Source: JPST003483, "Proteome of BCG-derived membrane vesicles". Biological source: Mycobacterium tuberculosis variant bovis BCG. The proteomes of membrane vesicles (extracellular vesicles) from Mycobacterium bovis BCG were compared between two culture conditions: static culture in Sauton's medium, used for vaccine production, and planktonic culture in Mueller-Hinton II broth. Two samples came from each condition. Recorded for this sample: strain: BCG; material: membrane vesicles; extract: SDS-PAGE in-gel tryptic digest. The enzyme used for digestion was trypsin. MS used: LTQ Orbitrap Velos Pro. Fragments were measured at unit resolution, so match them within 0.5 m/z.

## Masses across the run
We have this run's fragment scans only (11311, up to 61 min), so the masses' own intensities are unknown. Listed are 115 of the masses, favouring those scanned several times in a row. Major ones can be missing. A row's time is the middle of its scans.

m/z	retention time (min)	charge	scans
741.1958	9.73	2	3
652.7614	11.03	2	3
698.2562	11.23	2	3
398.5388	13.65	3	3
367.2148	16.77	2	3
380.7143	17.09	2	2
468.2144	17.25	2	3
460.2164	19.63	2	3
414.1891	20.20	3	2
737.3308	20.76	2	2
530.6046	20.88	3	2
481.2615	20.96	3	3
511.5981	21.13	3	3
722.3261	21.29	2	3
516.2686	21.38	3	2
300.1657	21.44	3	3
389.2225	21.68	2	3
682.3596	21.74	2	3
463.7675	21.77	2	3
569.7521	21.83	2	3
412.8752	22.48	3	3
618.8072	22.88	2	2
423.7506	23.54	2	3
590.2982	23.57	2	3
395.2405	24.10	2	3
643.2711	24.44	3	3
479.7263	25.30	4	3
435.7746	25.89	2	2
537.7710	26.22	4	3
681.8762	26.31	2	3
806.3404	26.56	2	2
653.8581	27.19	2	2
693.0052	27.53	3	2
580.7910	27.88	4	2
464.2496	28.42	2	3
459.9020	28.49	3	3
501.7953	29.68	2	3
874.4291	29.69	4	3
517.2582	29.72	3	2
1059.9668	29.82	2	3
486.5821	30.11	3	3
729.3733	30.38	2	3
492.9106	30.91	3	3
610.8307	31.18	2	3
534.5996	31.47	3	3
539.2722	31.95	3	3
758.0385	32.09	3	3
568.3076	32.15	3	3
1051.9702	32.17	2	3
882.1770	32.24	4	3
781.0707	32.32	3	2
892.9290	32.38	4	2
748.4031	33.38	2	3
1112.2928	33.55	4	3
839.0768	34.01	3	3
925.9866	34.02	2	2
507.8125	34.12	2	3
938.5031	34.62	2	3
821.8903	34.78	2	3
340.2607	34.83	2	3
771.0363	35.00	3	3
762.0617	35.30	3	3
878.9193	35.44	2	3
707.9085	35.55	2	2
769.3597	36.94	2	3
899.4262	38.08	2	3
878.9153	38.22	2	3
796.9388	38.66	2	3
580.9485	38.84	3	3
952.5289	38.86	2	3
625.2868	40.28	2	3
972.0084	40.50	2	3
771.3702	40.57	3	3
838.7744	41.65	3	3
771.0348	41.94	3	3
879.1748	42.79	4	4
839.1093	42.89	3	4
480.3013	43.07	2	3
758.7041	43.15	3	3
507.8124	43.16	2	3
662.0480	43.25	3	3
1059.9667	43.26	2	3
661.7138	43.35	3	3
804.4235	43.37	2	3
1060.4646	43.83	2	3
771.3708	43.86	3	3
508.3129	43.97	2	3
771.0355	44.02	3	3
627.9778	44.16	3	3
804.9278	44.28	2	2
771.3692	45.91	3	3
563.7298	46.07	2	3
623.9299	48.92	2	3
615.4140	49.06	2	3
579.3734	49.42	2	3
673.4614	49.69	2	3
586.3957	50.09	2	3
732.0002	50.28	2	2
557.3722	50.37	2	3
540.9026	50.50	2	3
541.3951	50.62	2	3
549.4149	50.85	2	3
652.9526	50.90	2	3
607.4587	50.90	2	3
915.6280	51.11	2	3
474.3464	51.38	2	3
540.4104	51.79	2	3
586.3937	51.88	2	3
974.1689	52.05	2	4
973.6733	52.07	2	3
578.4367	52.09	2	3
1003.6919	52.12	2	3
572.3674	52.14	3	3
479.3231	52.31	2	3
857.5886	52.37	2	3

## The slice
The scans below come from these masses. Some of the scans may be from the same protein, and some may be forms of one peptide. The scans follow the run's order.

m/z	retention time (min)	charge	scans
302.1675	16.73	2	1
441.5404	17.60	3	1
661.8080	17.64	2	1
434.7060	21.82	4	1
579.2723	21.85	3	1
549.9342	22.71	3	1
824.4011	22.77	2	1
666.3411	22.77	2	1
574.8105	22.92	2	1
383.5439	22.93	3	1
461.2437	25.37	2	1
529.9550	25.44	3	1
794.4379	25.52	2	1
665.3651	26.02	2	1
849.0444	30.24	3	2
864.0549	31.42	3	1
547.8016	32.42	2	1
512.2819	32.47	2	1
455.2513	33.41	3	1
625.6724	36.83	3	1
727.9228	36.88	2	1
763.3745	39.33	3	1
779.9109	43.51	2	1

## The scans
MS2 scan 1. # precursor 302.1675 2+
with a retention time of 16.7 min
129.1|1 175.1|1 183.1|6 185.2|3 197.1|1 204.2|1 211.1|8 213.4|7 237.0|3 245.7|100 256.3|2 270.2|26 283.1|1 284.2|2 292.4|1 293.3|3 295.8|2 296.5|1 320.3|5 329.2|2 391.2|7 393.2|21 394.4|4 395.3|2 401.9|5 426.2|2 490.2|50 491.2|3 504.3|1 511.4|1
Fragment ions: no ion series assigned
Peptide candidates: unidentified

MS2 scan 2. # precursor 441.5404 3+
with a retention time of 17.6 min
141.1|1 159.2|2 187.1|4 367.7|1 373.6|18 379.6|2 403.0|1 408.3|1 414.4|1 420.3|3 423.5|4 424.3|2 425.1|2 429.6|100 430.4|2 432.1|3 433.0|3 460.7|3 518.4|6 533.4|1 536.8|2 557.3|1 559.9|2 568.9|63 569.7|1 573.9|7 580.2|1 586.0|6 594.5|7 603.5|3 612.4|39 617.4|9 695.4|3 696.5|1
Fragment ions:
- 159.2: a2+
- 187.1: b2+
- 373.6: y10-H2O+++
- 420.3: b8++
- 460.7: y8++
- 518.4: y9++
- 568.9: y10++
- 612.4: y11++
Peptide candidates:
1. VSTDAM[+15.9949]M[+15.9949]AHLSK | fairly high

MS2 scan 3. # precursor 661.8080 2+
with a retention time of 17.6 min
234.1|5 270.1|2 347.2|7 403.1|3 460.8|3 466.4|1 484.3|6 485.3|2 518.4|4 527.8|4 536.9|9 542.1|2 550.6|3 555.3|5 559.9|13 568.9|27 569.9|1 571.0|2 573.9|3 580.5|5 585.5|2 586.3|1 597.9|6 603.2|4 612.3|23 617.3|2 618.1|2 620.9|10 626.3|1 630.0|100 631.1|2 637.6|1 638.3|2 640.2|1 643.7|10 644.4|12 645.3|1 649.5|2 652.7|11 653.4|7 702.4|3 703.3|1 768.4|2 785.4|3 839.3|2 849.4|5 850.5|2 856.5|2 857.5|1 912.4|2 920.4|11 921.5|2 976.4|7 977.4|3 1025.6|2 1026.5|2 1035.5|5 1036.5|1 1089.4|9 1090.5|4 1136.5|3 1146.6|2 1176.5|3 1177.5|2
Same neutral mass as scan 2, at another charge and at about the same time. Shared peaks include scan 2's y8++, y9++, y10++ and y11++.
Fragment ions:
- 234.1: y2+
- 270.1: b3-H2O+
- 347.2: y3+
- 403.1: b4+
- 460.8: y8++
- 484.3: y4+
- 485.3: y4+ 13C
- 518.4: y9++
- 555.3: y5+
- 559.9: y10-H2O++
- 568.9: y10++
- 612.3: y11++
- 652.7: p-H2O++
- 702.4: y6+
- 703.3: y6+ 13C
- 839.3: b8+
- 849.4: y7+
- 850.5: y7+ 13C
- 920.4: y8+
- 921.5: y8+ 13C
- 976.4: b9+
- 977.4: b9+ 13C
- 1035.5: y9+
- 1036.5: y9+ 13C
- 1089.4: b10+
- 1090.5: b10+ 13C
- 1136.5: y10+
- 1176.5: b11+
- 1177.5: b11+ 13C
Peptide candidates:
1. VSTDAM[+15.9949]M[+15.9949]AHLSK | high

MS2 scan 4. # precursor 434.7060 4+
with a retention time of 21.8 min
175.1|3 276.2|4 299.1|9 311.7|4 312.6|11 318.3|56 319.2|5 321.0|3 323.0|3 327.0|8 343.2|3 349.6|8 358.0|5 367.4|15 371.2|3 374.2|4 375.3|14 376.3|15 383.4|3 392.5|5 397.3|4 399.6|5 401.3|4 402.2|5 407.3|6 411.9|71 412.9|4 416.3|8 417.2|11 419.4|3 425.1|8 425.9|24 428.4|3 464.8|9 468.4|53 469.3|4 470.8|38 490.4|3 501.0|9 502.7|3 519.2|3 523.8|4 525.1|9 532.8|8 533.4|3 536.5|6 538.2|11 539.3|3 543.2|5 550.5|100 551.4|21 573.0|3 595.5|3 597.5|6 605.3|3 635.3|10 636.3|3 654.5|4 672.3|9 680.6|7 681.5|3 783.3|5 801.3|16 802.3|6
Fragment ions:
- 175.1: y1+
- 299.1: a2+
- 312.6: y8+++
- 327.0: b2+
- 376.3: y6++
- 411.9: y7++
- 468.4: y8++
- 470.8: y12+++
- 525.1: b4-H2O+ or y13+++
- 532.8: y9++
- 543.2: b4+
- 597.5: y10++
- 672.3: b5+
- 801.3: b6+
- 802.3: b6+ 13C
Peptide candidates:
1. YYTDEELAEHPGRR | high

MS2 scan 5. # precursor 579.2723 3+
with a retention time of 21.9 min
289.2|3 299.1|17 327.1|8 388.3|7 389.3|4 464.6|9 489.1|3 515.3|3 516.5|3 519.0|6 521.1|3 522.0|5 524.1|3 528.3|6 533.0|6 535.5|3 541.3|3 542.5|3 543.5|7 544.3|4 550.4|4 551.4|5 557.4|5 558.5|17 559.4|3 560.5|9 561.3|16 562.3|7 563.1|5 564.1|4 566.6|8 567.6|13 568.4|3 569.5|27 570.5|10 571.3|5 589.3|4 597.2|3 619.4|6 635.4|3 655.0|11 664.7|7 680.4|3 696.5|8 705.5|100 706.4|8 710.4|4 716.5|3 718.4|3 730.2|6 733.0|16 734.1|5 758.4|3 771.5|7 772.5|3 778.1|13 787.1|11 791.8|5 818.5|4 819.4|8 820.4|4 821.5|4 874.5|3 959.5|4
Fragment ions:
- 299.1: a2+
- 327.1: b2+
- 388.3: y3+
- 533.0: y9++
- 655.0: y11++
- 696.5: y12-H2O++
- 705.5: y12++
- 778.1: y13-H2O++
- 787.1: y13++
Peptide candidates:
1. YYTDEELAEHPGRR | fairly high

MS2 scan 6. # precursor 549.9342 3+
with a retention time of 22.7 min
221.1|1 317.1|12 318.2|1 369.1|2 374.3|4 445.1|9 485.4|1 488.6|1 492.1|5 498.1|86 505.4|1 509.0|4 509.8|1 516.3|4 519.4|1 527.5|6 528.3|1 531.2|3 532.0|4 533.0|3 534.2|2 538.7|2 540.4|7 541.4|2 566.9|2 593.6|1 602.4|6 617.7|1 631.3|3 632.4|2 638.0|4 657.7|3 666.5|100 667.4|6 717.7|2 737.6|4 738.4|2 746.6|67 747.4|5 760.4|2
Fragment ions:
- 317.1: b3+
- 374.3: y3+
- 498.1: y13+++
- 516.3: y5+
- 602.4: b11++
- 631.3: y6+
- 638.0: b12++
- 666.5: y12++
- 746.6: y13++
Peptide candidates:
1. GVC[+57.0215]PFAQKEDAAAQR | high

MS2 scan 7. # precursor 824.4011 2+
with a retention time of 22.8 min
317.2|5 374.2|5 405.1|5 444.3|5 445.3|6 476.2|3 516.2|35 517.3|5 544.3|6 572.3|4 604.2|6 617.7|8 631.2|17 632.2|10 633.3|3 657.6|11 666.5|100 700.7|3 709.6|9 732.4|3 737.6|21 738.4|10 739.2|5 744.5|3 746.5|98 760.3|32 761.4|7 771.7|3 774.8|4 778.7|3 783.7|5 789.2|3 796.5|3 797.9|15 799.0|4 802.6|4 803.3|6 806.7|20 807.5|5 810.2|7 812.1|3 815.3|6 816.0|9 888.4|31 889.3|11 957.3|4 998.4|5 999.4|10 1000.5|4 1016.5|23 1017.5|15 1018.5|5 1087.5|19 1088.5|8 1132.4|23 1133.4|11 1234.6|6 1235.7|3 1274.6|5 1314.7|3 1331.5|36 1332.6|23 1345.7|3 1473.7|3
The same neutral mass as scan 6, in a different charge state and at about the same time. Shared peaks include scan 6's b3+, y3+, y5+, y6+, y12++ and y13++.
Fragment ions:
- 317.2: b3+
- 374.2: y3+
- 445.3: y4+
- 516.2: y5+
- 517.3: y5+ 13C
- 604.2: a6+
- 631.2: y6+
- 666.5: y12++
- 746.5: y13++
- 760.3: y7+
- 761.4: y7+ 13C
- 888.4: y8+
- 889.3: y8+ 13C
- 998.4: y9-H2O+
- 999.4: b9-H2O+ or y9-NH3+
- 1016.5: y9+
- 1087.5: y10+
- 1088.5: y10+ 13C
- 1132.4: b10+
- 1133.4: b10+ 13C
- 1234.6: y11+
- 1235.7: y11+ 13C
- 1274.6: b12+
- 1314.7: y12-NH3+
- 1331.5: y12+
- 1332.6: y12+ 13C
- 1345.7: b13+
Peptide candidates:
1. GVC[+57.0215]PFAQKEDAAAQR | high

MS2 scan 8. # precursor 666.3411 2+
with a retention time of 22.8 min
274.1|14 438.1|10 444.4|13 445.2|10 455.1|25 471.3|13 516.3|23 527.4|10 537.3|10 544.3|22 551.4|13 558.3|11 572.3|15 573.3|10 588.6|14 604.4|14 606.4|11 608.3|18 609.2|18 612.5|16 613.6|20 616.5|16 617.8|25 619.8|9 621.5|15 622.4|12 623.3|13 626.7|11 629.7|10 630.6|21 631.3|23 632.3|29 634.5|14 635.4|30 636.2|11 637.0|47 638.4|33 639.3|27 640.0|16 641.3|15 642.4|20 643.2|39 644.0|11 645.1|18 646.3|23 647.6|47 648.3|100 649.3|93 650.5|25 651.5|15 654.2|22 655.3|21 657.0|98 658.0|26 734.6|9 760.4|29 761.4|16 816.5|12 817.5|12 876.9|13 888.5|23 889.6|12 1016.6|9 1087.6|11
Against scan 7, the neutral mass is about 316.12 Da lighter. The peaks in common include scan 7's y5+, y6+, y7+, y8+, y9+ and y10+. Shifted by that mass: that scan's b10+ to 816.5 (b7+ here).
Fragment ions:
- 444.4: b4+ or b8++
- 516.3: y5+
- 544.3: a5+ or y10++
- 572.3: b5+
- 631.3: y6+
- 657.0: p-H2O++
- 760.4: y7+
- 761.4: y7+ 13C
- 816.5: b7+
- 888.5: y8+
- 889.6: y8+ 13C
- 1016.6: y9+
- 1087.6: y10+
Peptide candidates:
1. PFAQKEDAAAQR | high

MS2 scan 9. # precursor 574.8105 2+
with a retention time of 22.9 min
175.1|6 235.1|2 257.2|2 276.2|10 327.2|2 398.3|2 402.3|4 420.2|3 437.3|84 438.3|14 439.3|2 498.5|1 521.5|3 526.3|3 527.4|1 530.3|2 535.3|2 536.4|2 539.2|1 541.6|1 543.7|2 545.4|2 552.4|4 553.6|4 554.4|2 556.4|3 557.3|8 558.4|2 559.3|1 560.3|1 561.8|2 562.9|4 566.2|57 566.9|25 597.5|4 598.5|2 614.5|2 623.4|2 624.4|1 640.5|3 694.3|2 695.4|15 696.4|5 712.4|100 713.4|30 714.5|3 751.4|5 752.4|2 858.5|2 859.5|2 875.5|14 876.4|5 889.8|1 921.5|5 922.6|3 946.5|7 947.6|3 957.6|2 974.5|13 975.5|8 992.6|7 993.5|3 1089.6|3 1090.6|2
Fragment ions:
- 175.1: y1+
- 420.2: y3-NH3+
- 437.3: y3+
- 526.3: b6+
- 527.4: b6+ 13C
- 552.4: y4+
- 566.2: p-H2O++
- 597.5: b7+
- 598.5: b7+ 13C
- 695.4: b8-NH3+
- 696.4: b8-NH3+ 13C
- 712.4: b8+
- 713.4: b8+ 13C
- 751.4: y7+
- 752.4: y7+ 13C
- 858.5: b9-NH3+
- 859.5: b9-NH3+ 13C
- 875.5: b9+
- 876.4: b9+ 13C
- 921.5: y9+
- 922.6: y9+ 13C
- 946.5: a10+
- 974.5: b10+
- 992.6: y10+
- 993.5: y10+ 13C
Peptide candidates:
1. RAGLGAADYVR | high

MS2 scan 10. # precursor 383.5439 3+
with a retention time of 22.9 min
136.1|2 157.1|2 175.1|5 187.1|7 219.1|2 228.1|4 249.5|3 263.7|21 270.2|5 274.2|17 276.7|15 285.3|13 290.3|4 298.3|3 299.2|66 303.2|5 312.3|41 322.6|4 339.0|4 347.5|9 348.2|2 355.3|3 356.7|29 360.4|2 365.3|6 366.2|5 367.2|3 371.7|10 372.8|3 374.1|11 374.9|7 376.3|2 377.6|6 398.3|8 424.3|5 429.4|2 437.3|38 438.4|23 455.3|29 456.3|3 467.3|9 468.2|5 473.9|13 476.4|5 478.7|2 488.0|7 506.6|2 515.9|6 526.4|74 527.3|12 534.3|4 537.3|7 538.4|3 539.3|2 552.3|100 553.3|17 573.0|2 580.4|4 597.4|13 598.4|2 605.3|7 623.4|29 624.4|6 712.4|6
Same neutral mass as scan 9, in a different charge state and at about the same time. Shared peaks include that scan's b6+, b7+, b8+, y1+, y3+ and y4+.
Fragment ions:
- 136.1: imm. Y
- 157.1: y1-H2O+
- 175.1: y1+
- 263.7: b6++
- 274.2: y2+
- 276.7: y4++
- 285.3: b3+
- 299.2: b7++
- 312.3: y5++
- 356.7: b8++
- 376.3: y7++
- 398.3: b4+
- 437.3: y3+
- 455.3: b5+
- 456.3: b5+ 13C
- 526.4: b6+
- 527.3: b6+ 13C
- 534.3: y4-H2O+
- 552.3: y4+
- 553.3: y4+ 13C
- 597.4: b7+
- 598.4: b7+ 13C
- 623.4: y5+
- 624.4: y5+ 13C
- 712.4: b8+
Peptide candidates:
1. RAGLGAADYVR | high

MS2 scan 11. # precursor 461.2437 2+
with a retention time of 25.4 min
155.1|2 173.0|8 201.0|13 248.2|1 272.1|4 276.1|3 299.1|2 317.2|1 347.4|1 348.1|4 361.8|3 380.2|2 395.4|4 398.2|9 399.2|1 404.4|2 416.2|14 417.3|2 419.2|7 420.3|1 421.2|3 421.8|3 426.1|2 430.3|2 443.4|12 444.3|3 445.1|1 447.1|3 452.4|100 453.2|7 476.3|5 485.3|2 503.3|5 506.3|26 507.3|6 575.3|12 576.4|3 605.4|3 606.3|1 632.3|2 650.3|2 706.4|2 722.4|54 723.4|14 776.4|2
Fragment ions:
- 272.1: y2+
- 299.1: b4-H2O+
- 317.2: b4+
- 398.2: b5-H2O+
- 399.2: b5-H2O+ 13C
- 416.2: b5+
- 417.3: b5+ 13C
- 419.2: y3+
- 420.3: y3+ 13C
- 452.4: p-H2O++
- 485.3: b6-H2O+
- 503.3: b6+
- 506.3: y4+
- 507.3: y4+ 13C
- 605.4: y5+
- 606.3: y5+ 13C
- 632.3: b7-H2O+
- 650.3: b7+
Peptide candidates:
1. GGTTVSFPR | high

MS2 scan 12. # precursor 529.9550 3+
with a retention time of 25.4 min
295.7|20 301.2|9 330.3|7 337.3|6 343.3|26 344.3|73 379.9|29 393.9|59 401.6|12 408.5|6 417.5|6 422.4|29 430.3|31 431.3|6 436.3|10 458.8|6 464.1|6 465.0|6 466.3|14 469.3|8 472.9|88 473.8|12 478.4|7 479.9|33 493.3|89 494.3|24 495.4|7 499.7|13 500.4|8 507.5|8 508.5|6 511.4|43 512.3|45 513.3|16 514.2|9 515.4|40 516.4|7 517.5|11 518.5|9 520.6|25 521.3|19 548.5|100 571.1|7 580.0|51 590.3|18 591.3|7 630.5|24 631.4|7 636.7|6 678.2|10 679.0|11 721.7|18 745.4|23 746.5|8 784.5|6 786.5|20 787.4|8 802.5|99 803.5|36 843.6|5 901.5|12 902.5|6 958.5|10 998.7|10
Fragment ions:
- 295.7: b5++
- 343.3: y3+
- 344.3: b6++
- 393.9: b7++
- 401.6: y8++
- 422.4: b8++
- 430.3: y4+
- 431.3: y4+ 13C
- 479.9: b9++
- 493.3: b4+
- 494.3: b4+ 13C
- 499.7: y10++
- 520.6: b10-H2O++
- 548.5: y11++
- 580.0: b11++
- 590.3: b5+
- 591.3: b5+ 13C
- 630.5: y6+
- 631.4: y6+ 13C
- 721.7: b14++
- 745.4: y7+
- 746.5: y7+ 13C
- 784.5: y8-H2O+
- 786.5: b7+
- 787.4: b7+ 13C
- 802.5: y8+
- 803.5: y8+ 13C
- 843.6: b8+
- 901.5: y9+
- 902.5: y9+ 13C
- 958.5: b9+
- 998.7: y10+
Peptide candidates:
1. NHQLPPVGDVTSPVK | high

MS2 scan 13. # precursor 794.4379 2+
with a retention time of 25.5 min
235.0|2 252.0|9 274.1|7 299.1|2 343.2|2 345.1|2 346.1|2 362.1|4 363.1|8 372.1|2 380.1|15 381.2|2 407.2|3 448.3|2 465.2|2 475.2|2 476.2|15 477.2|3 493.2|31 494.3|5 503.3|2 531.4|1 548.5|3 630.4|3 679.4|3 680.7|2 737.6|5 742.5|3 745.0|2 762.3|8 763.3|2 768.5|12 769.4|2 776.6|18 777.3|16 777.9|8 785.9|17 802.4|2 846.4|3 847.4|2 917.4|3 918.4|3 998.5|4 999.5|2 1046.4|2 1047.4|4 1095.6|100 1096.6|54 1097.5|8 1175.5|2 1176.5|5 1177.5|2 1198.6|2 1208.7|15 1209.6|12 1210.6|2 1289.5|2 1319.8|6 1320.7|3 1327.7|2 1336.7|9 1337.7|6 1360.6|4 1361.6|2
Same neutral mass as scan 12, at another charge and at about the same time. The peaks in common include scan 12's b4+, y3+, y6+, y8+ and y10+.
Fragment ions:
- 235.0: b2-NH3+
- 252.0: b2+
- 343.2: y3+
- 362.1: b3-H2O+
- 363.1: b3-NH3+
- 380.1: b3+
- 381.2: b3+ 13C
- 475.2: b4-H2O+
- 476.2: b4-NH3+
- 477.2: b4-NH3+ 13C
- 493.2: b4+
- 494.3: b4+ 13C
- 630.4: y6+
- 768.5: b7-H2O+
- 802.4: y8+
- 998.5: y10+
- 999.5: y10+ 13C
- 1095.6: y11+
- 1096.6: y11+ 13C
- 1208.7: y12+
- 1209.6: y12+ 13C
- 1319.8: y13-NH3+
- 1320.7: y13-NH3+ 13C
- 1336.7: y13+
- 1337.7: y13+ 13C
Peptide candidates:
1. NHQLPPVGDVTSPVK | fairly high

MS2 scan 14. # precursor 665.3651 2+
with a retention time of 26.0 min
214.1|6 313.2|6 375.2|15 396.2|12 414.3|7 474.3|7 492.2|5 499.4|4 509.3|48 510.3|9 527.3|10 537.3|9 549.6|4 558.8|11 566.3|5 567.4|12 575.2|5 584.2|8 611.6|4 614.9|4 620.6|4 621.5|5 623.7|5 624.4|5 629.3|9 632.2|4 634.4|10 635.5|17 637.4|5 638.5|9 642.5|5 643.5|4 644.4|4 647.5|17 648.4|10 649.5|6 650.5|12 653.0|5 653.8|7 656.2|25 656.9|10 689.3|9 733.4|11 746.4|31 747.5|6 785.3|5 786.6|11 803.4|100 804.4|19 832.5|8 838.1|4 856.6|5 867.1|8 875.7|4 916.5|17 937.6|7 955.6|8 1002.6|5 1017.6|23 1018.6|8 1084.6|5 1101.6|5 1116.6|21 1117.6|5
Fragment ions:
- 214.1: b2+
- 313.2: b3+
- 375.2: y3+
- 396.2: b4-H2O+
- 414.3: b4+
- 474.3: y4+
- 499.4: a5+
- 509.3: b5-H2O+ or y10++
- 527.3: b5+
- 558.8: y11++
- 566.3: b6-H2O+
- 575.2: y5+
- 584.2: b6+
- 656.2: p-H2O++
- 689.3: y6+
- 746.4: y7+
- 747.5: y7+ 13C
- 785.3: y8-H2O+
- 803.4: y8+
- 804.4: y8+ 13C
- 856.6: b9+
- 916.5: y9+
- 937.6: b10-H2O+
- 955.6: b10+
- 1017.6: y10+
- 1018.6: y10+ 13C
- 1084.6: b11+
- 1116.6: y11+
- 1117.6: y11+ 13C
Peptide candidates:
1. [+57.0215]-GVVTLGGNTVEAR | low

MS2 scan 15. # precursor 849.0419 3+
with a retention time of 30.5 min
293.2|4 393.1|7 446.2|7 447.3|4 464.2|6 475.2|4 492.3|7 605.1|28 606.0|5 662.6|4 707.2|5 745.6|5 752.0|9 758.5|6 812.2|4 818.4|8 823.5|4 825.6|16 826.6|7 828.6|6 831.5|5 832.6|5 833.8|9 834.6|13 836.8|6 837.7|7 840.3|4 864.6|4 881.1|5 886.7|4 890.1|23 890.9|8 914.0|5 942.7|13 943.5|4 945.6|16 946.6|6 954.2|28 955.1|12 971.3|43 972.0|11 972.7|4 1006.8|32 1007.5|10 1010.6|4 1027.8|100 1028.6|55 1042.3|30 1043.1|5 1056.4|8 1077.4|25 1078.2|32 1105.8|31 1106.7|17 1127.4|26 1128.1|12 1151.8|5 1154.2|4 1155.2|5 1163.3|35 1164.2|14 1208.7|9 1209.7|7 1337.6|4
Fragment ions: no ion series assigned
Peptide candidates: unidentified

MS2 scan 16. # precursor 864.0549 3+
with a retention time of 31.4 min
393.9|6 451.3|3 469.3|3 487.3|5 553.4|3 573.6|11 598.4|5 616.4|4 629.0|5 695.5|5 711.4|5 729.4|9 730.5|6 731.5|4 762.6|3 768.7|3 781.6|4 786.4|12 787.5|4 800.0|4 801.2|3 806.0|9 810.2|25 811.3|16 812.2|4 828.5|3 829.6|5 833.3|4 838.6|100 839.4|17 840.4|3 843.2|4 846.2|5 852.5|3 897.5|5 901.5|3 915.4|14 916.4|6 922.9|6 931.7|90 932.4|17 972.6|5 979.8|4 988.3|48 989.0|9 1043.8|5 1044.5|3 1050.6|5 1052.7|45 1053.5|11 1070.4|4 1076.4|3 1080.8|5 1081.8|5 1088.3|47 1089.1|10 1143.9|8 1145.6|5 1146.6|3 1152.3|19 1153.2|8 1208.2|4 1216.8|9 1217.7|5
Fragment ions:
- 469.3: b5-H2O+
- 487.3: b5+
- 573.6: y9++
- 616.4: b6+
- 695.5: y11++
- 711.4: b7-H2O+
- 729.4: b7+
- 730.5: b7+ 13C
- 781.6: y13++
- 786.4: y6+
- 787.5: y6+ 13C
- 810.2: y14++
- 838.6: y15++
- 897.5: b8-H2O+
- 901.5: y7+
- 915.4: b8+
- 916.4: b8+ 13C
- 931.7: y16++
- 972.6: b9+
- 988.3: y17++
- 1052.7: y18++
- 1088.3: y19++
- 1145.6: y9+
- 1146.6: y9+ 13C
- 1152.3: y20++
- 1216.8: y21++
Peptide candidates:
1. SAEQAELWGGTADEPFDPNYHQK | high

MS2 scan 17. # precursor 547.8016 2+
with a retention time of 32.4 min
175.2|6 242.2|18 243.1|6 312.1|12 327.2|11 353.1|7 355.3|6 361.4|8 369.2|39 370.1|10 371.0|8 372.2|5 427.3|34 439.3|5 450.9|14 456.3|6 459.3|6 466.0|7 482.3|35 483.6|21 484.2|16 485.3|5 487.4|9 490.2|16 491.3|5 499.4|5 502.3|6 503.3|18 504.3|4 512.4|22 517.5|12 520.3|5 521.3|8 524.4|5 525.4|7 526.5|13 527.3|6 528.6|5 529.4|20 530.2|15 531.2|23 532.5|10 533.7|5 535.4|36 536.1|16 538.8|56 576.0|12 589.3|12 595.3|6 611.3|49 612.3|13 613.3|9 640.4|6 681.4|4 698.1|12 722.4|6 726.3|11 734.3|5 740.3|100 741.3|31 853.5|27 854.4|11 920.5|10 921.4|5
Fragment ions:
- 175.2: y1+
- 242.2: b3+
- 312.1: y2+
- 327.2: a4+
- 355.3: b4+
- 369.2: y3+
- 370.1: y3+ 13C
- 427.3: y7++
- 456.3: a5+
- 482.3: y4+
- 484.2: b5+
- 485.3: b5+ 13C
- 512.4: y9++
- 538.8: p-H2O++
- 595.3: b6-H2O+
- 611.3: y5+
- 612.3: y5+ 13C
- 613.3: b6+
- 722.4: y6-H2O+
- 726.3: b7+
- 740.3: y6+
- 741.3: y6+ 13C
- 853.5: y7+
- 854.4: y7+ 13C
- 920.5: b9+
- 921.4: b9+ 13C
Peptide candidates:
1. AGLLEELGHR | high

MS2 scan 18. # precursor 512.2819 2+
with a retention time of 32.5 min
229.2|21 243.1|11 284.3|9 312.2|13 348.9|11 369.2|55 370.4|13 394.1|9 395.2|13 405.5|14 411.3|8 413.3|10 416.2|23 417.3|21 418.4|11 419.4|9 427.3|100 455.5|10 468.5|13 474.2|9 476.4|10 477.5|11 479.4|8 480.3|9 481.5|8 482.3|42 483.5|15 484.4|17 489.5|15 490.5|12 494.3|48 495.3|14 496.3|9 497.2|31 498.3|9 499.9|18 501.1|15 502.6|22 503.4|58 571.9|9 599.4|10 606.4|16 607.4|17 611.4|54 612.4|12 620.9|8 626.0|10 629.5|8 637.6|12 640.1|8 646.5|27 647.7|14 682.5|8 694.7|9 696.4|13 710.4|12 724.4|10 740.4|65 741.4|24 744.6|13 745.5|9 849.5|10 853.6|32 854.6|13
Compared with scan 17, the neutral mass is about 71.04 Da lighter. The peaks in common include scan 17's y2+, y3+, y4+, y5+, y6+, y7+ and y7++. Shifted by that mass: that scan's b4+ to 284.3 (b3+ here), b5+ to 413.3 (b4+ here), b9+ to 849.5 (b8+ here).
Fragment ions:
- 284.3: b3+
- 312.2: y2+
- 369.2: y3+
- 370.4: y3+ 13C
- 413.3: b4+
- 427.3: y7++
- 482.3: y4+
- 483.5: y4+ 13C
- 503.4: p-H2O++
- 611.4: y5+
- 612.4: y5+ 13C
- 740.4: y6+
- 741.4: y6+ 13C
- 849.5: b8+
- 853.6: y7+
- 854.6: y7+ 13C
Peptide candidates:
1. GLLEELGHR | high

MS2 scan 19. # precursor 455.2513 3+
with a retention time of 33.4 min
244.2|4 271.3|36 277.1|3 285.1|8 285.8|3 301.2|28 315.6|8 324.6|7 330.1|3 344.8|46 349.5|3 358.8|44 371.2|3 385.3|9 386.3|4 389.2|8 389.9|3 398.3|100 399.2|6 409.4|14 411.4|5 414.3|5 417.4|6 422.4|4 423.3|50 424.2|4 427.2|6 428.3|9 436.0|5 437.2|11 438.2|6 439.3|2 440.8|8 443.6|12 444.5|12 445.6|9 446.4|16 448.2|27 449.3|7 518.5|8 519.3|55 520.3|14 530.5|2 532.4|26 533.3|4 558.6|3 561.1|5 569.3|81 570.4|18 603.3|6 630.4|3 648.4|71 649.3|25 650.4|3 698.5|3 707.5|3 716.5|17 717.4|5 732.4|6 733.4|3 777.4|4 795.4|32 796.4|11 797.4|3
Fragment ions:
- 244.2: y2+
- 301.2: y3+
- 315.6: y6-H2O++
- 324.6: y6++
- 358.8: b6++
- 385.3: b3+
- 398.3: y7++
- 423.3: b7++
- 448.2: y4+
- 449.3: y4+ 13C
- 519.3: y5+
- 520.3: y5+ 13C
- 532.4: b9++
- 569.3: b5+
- 570.4: b5+ 13C
- 648.4: y6+
- 649.3: y6+ 13C
- 716.5: b6+
- 717.4: b6+ 13C
- 795.4: y7+
- 796.4: y7+ 13C
Peptide candidates:
1. LRDALFEAFGPK | high

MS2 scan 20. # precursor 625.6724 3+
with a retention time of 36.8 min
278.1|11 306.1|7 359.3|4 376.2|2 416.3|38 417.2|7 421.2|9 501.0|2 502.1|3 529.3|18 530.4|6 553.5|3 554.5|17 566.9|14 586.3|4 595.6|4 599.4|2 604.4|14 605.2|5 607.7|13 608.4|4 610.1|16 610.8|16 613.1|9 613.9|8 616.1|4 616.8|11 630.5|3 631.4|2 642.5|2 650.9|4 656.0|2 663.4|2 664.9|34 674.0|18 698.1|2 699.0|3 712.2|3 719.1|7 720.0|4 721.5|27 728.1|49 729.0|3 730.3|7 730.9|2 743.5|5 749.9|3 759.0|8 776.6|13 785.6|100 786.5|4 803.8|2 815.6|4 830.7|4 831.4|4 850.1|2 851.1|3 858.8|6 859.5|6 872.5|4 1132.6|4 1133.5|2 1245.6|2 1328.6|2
Fragment ions:
- 278.1: a2+
- 306.1: b2+
- 359.3: y3+
- 416.3: y4+
- 417.2: y4+ 13C
- 421.2: b3+
- 529.3: y5+
- 530.4: y5+ 13C
- 566.9: b9++
- 630.5: y6+
- 664.9: b11-H2O++
- 674.0: b11++
- 721.5: b12-H2O++
- 728.1: y13++
- 743.5: y7+
- 759.0: b13++
- 776.6: y14-H2O++
- 785.6: y14++
- 815.6: b14++
- 851.1: b15++
- 872.5: y8+
- 1132.6: b9+
- 1133.5: b9+ 13C
- 1245.6: b10+
- 1328.6: b11-H2O+
Peptide candidates:
1. [+57.0215]-TFDPTRLDELTLGLAR | fairly high

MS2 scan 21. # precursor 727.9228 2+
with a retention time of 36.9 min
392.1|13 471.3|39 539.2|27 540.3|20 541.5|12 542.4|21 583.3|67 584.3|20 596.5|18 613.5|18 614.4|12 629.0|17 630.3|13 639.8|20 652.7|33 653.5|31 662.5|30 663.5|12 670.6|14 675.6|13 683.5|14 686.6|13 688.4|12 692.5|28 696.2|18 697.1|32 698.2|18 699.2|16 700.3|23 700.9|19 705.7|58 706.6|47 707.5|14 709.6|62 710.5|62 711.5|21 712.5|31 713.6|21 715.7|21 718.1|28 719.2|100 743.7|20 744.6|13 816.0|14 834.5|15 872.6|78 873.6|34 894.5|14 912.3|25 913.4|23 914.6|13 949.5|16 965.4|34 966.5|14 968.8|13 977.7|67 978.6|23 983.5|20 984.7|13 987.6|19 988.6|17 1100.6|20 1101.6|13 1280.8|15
Relative to scan 20, the neutral mass is about 420.16 Da lighter. The peaks in common include scan 20's y6+, y7+ and y8+. Moved by the same mass: scan 20's b9+ to 712.5 (b6+ here).
Fragment ions:
- 583.3: b5+
- 584.3: b5+ 13C
- 629.0: y11++
- 630.3: y6+
- 712.5: b6+
- 719.2: p-H2O++
- 743.7: y7+
- 872.6: y8+
- 873.6: y8+ 13C
- 987.6: y9+
- 1100.6: y10+
- 1101.6: y10+ 13C
- 1280.8: b12+
Peptide candidates:
1. PTRLDELTLGLAR | high

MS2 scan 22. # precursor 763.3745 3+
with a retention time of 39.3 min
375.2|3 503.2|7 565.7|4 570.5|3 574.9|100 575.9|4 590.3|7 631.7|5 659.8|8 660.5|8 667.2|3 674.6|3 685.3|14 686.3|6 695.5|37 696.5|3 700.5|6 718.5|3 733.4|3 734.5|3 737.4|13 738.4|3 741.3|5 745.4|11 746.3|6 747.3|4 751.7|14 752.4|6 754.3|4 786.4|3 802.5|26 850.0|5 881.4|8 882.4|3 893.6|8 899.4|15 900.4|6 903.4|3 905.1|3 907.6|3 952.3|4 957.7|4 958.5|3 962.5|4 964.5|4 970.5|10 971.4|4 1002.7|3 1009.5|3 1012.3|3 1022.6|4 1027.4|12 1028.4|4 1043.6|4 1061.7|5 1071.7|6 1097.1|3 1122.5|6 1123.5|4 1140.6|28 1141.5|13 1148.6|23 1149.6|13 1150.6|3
Fragment ions:
- 375.2: y3+
- 503.2: y5+
- 574.9: y12++
- 590.3: y6+
- 659.8: y14++
- 685.3: b6+
- 686.3: b6+ 13C
- 695.5: y15++
- 737.4: y7+
- 738.4: y7+ 13C
- 751.7: y16++
- 786.4: b7+
- 802.5: y17++
- 881.4: b8-H2O+
- 882.4: b8-H2O+ 13C
- 899.4: b8+
- 900.4: b8+ 13C
- 907.6: y9+
- 964.5: y10+
- 970.5: b9+
- 971.4: b9+ 13C
- 1027.4: b10+
- 1028.4: b10+ 13C
- 1043.6: y21++
- 1122.5: b11-H2O+
- 1123.5: b11-H2O+ 13C
- 1140.6: b11+
- 1141.5: b11+ 13C
- 1148.6: y12+
- 1149.6: y12+ 13C
Peptide candidates:
1. SDYDGFTLAGIPSGGLFSGAEVK | high

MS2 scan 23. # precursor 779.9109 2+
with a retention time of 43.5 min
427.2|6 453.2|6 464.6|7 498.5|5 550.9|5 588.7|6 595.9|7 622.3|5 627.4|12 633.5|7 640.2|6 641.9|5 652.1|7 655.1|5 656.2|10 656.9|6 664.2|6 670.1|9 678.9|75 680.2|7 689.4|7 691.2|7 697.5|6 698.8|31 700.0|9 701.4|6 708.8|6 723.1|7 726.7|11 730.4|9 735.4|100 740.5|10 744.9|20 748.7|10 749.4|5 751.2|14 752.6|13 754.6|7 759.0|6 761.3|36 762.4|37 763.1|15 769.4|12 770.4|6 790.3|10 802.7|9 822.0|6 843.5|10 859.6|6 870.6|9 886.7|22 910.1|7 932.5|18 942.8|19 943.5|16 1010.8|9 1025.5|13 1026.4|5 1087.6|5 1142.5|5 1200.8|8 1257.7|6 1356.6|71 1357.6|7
Fragment ions:
- 427.2: b4+
- 498.5: b5+
- 627.4: b6+
- 689.4: y7+
- 769.4: b8+
- 770.4: b8+ 13C
- 790.3: y8+
- 843.5: y9-H2O+
- 870.6: b9+
- 932.5: y10+
- 1200.8: b12+
- 1257.7: b13+
- 1356.6: b14+
- 1357.6: b14+ 13C
Peptide candidates:
1. EALLAEAATC[+57.0215]VAGVLA | high

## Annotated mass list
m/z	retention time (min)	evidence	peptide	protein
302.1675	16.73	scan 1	unlabelled	-
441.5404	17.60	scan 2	VSTDAM[+15.9949]M[+15.9949]AHLSK	lpqL
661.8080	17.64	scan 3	VSTDAM[+15.9949]M[+15.9949]AHLSK	lpqL
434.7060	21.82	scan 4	YYTDEELAEHPGRR	Succinate dehydrogenase (A0A045J128)
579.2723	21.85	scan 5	YYTDEELAEHPGRR	Succinate dehydrogenase (A0A045J128)
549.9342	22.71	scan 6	GVC[+57.0215]PFAQKEDAAAQR	lpqL
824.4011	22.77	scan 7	GVC[+57.0215]PFAQKEDAAAQR	lpqL
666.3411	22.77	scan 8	PFAQKEDAAAQR	lpqL
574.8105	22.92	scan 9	RAGLGAADYVR	Succinate dehydrogenase (A0A045J128)
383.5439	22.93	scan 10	RAGLGAADYVR	Succinate dehydrogenase (A0A045J128)
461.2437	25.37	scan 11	GGTTVSFPR	secF
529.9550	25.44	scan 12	NHQLPPVGDVTSPVK	amiC
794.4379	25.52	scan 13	NHQLPPVGDVTSPVK	amiC
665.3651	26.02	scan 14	[+57.0215]-GVVTLGGNTVEAR (uncertain)	lpqL, if the peptide is right
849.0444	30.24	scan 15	unlabelled	-
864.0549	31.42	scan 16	SAEQAELWGGTADEPFDPNYHQK	lpqL
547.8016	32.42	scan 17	AGLLEELGHR	amiC
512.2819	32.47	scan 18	GLLEELGHR	amiC
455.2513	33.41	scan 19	LRDALFEAFGPK	secF
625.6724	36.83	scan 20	[+57.0215]-TFDPTRLDELTLGLAR	amiC
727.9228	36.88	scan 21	PTRLDELTLGLAR	amiC
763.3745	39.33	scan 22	SDYDGFTLAGIPSGGLFSGAEVK	lpqL
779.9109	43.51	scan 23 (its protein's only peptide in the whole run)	EALLAEAATC[+57.0215]VAGVLA	blaC (rests on one peptide)

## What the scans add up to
- Scans 2, 3, 6, 7, 8, 16 and 22: 5 peptides of Probable lipoprotein aminopeptidase LpqL (lpqL, P96264). These scans cover residues 52-63, 175-189, 404-426 and 428-450 of its 500 residues. Scan 14 may belong here too.
- Scans 4, 5, 9 and 10: 2 peptides of Succinate dehydrogenase (sdhA_1, A0A045J128). These scans cover residues 438-448 and 632-645 of its 646 residues.
- Scans 11 and 19: 2 peptides of Protein translocase subunit SecF (secF, P9WGN9). These scans cover residues 95-103 and 152-163 of its 442 residues.
- Scans 12, 13, 17, 18, 20 and 21: 5 peptides of Putative amidase AmiC (amiC, P9WQ95). These scans cover residues 240-254, 282-291 and 330-345 of its 473 residues.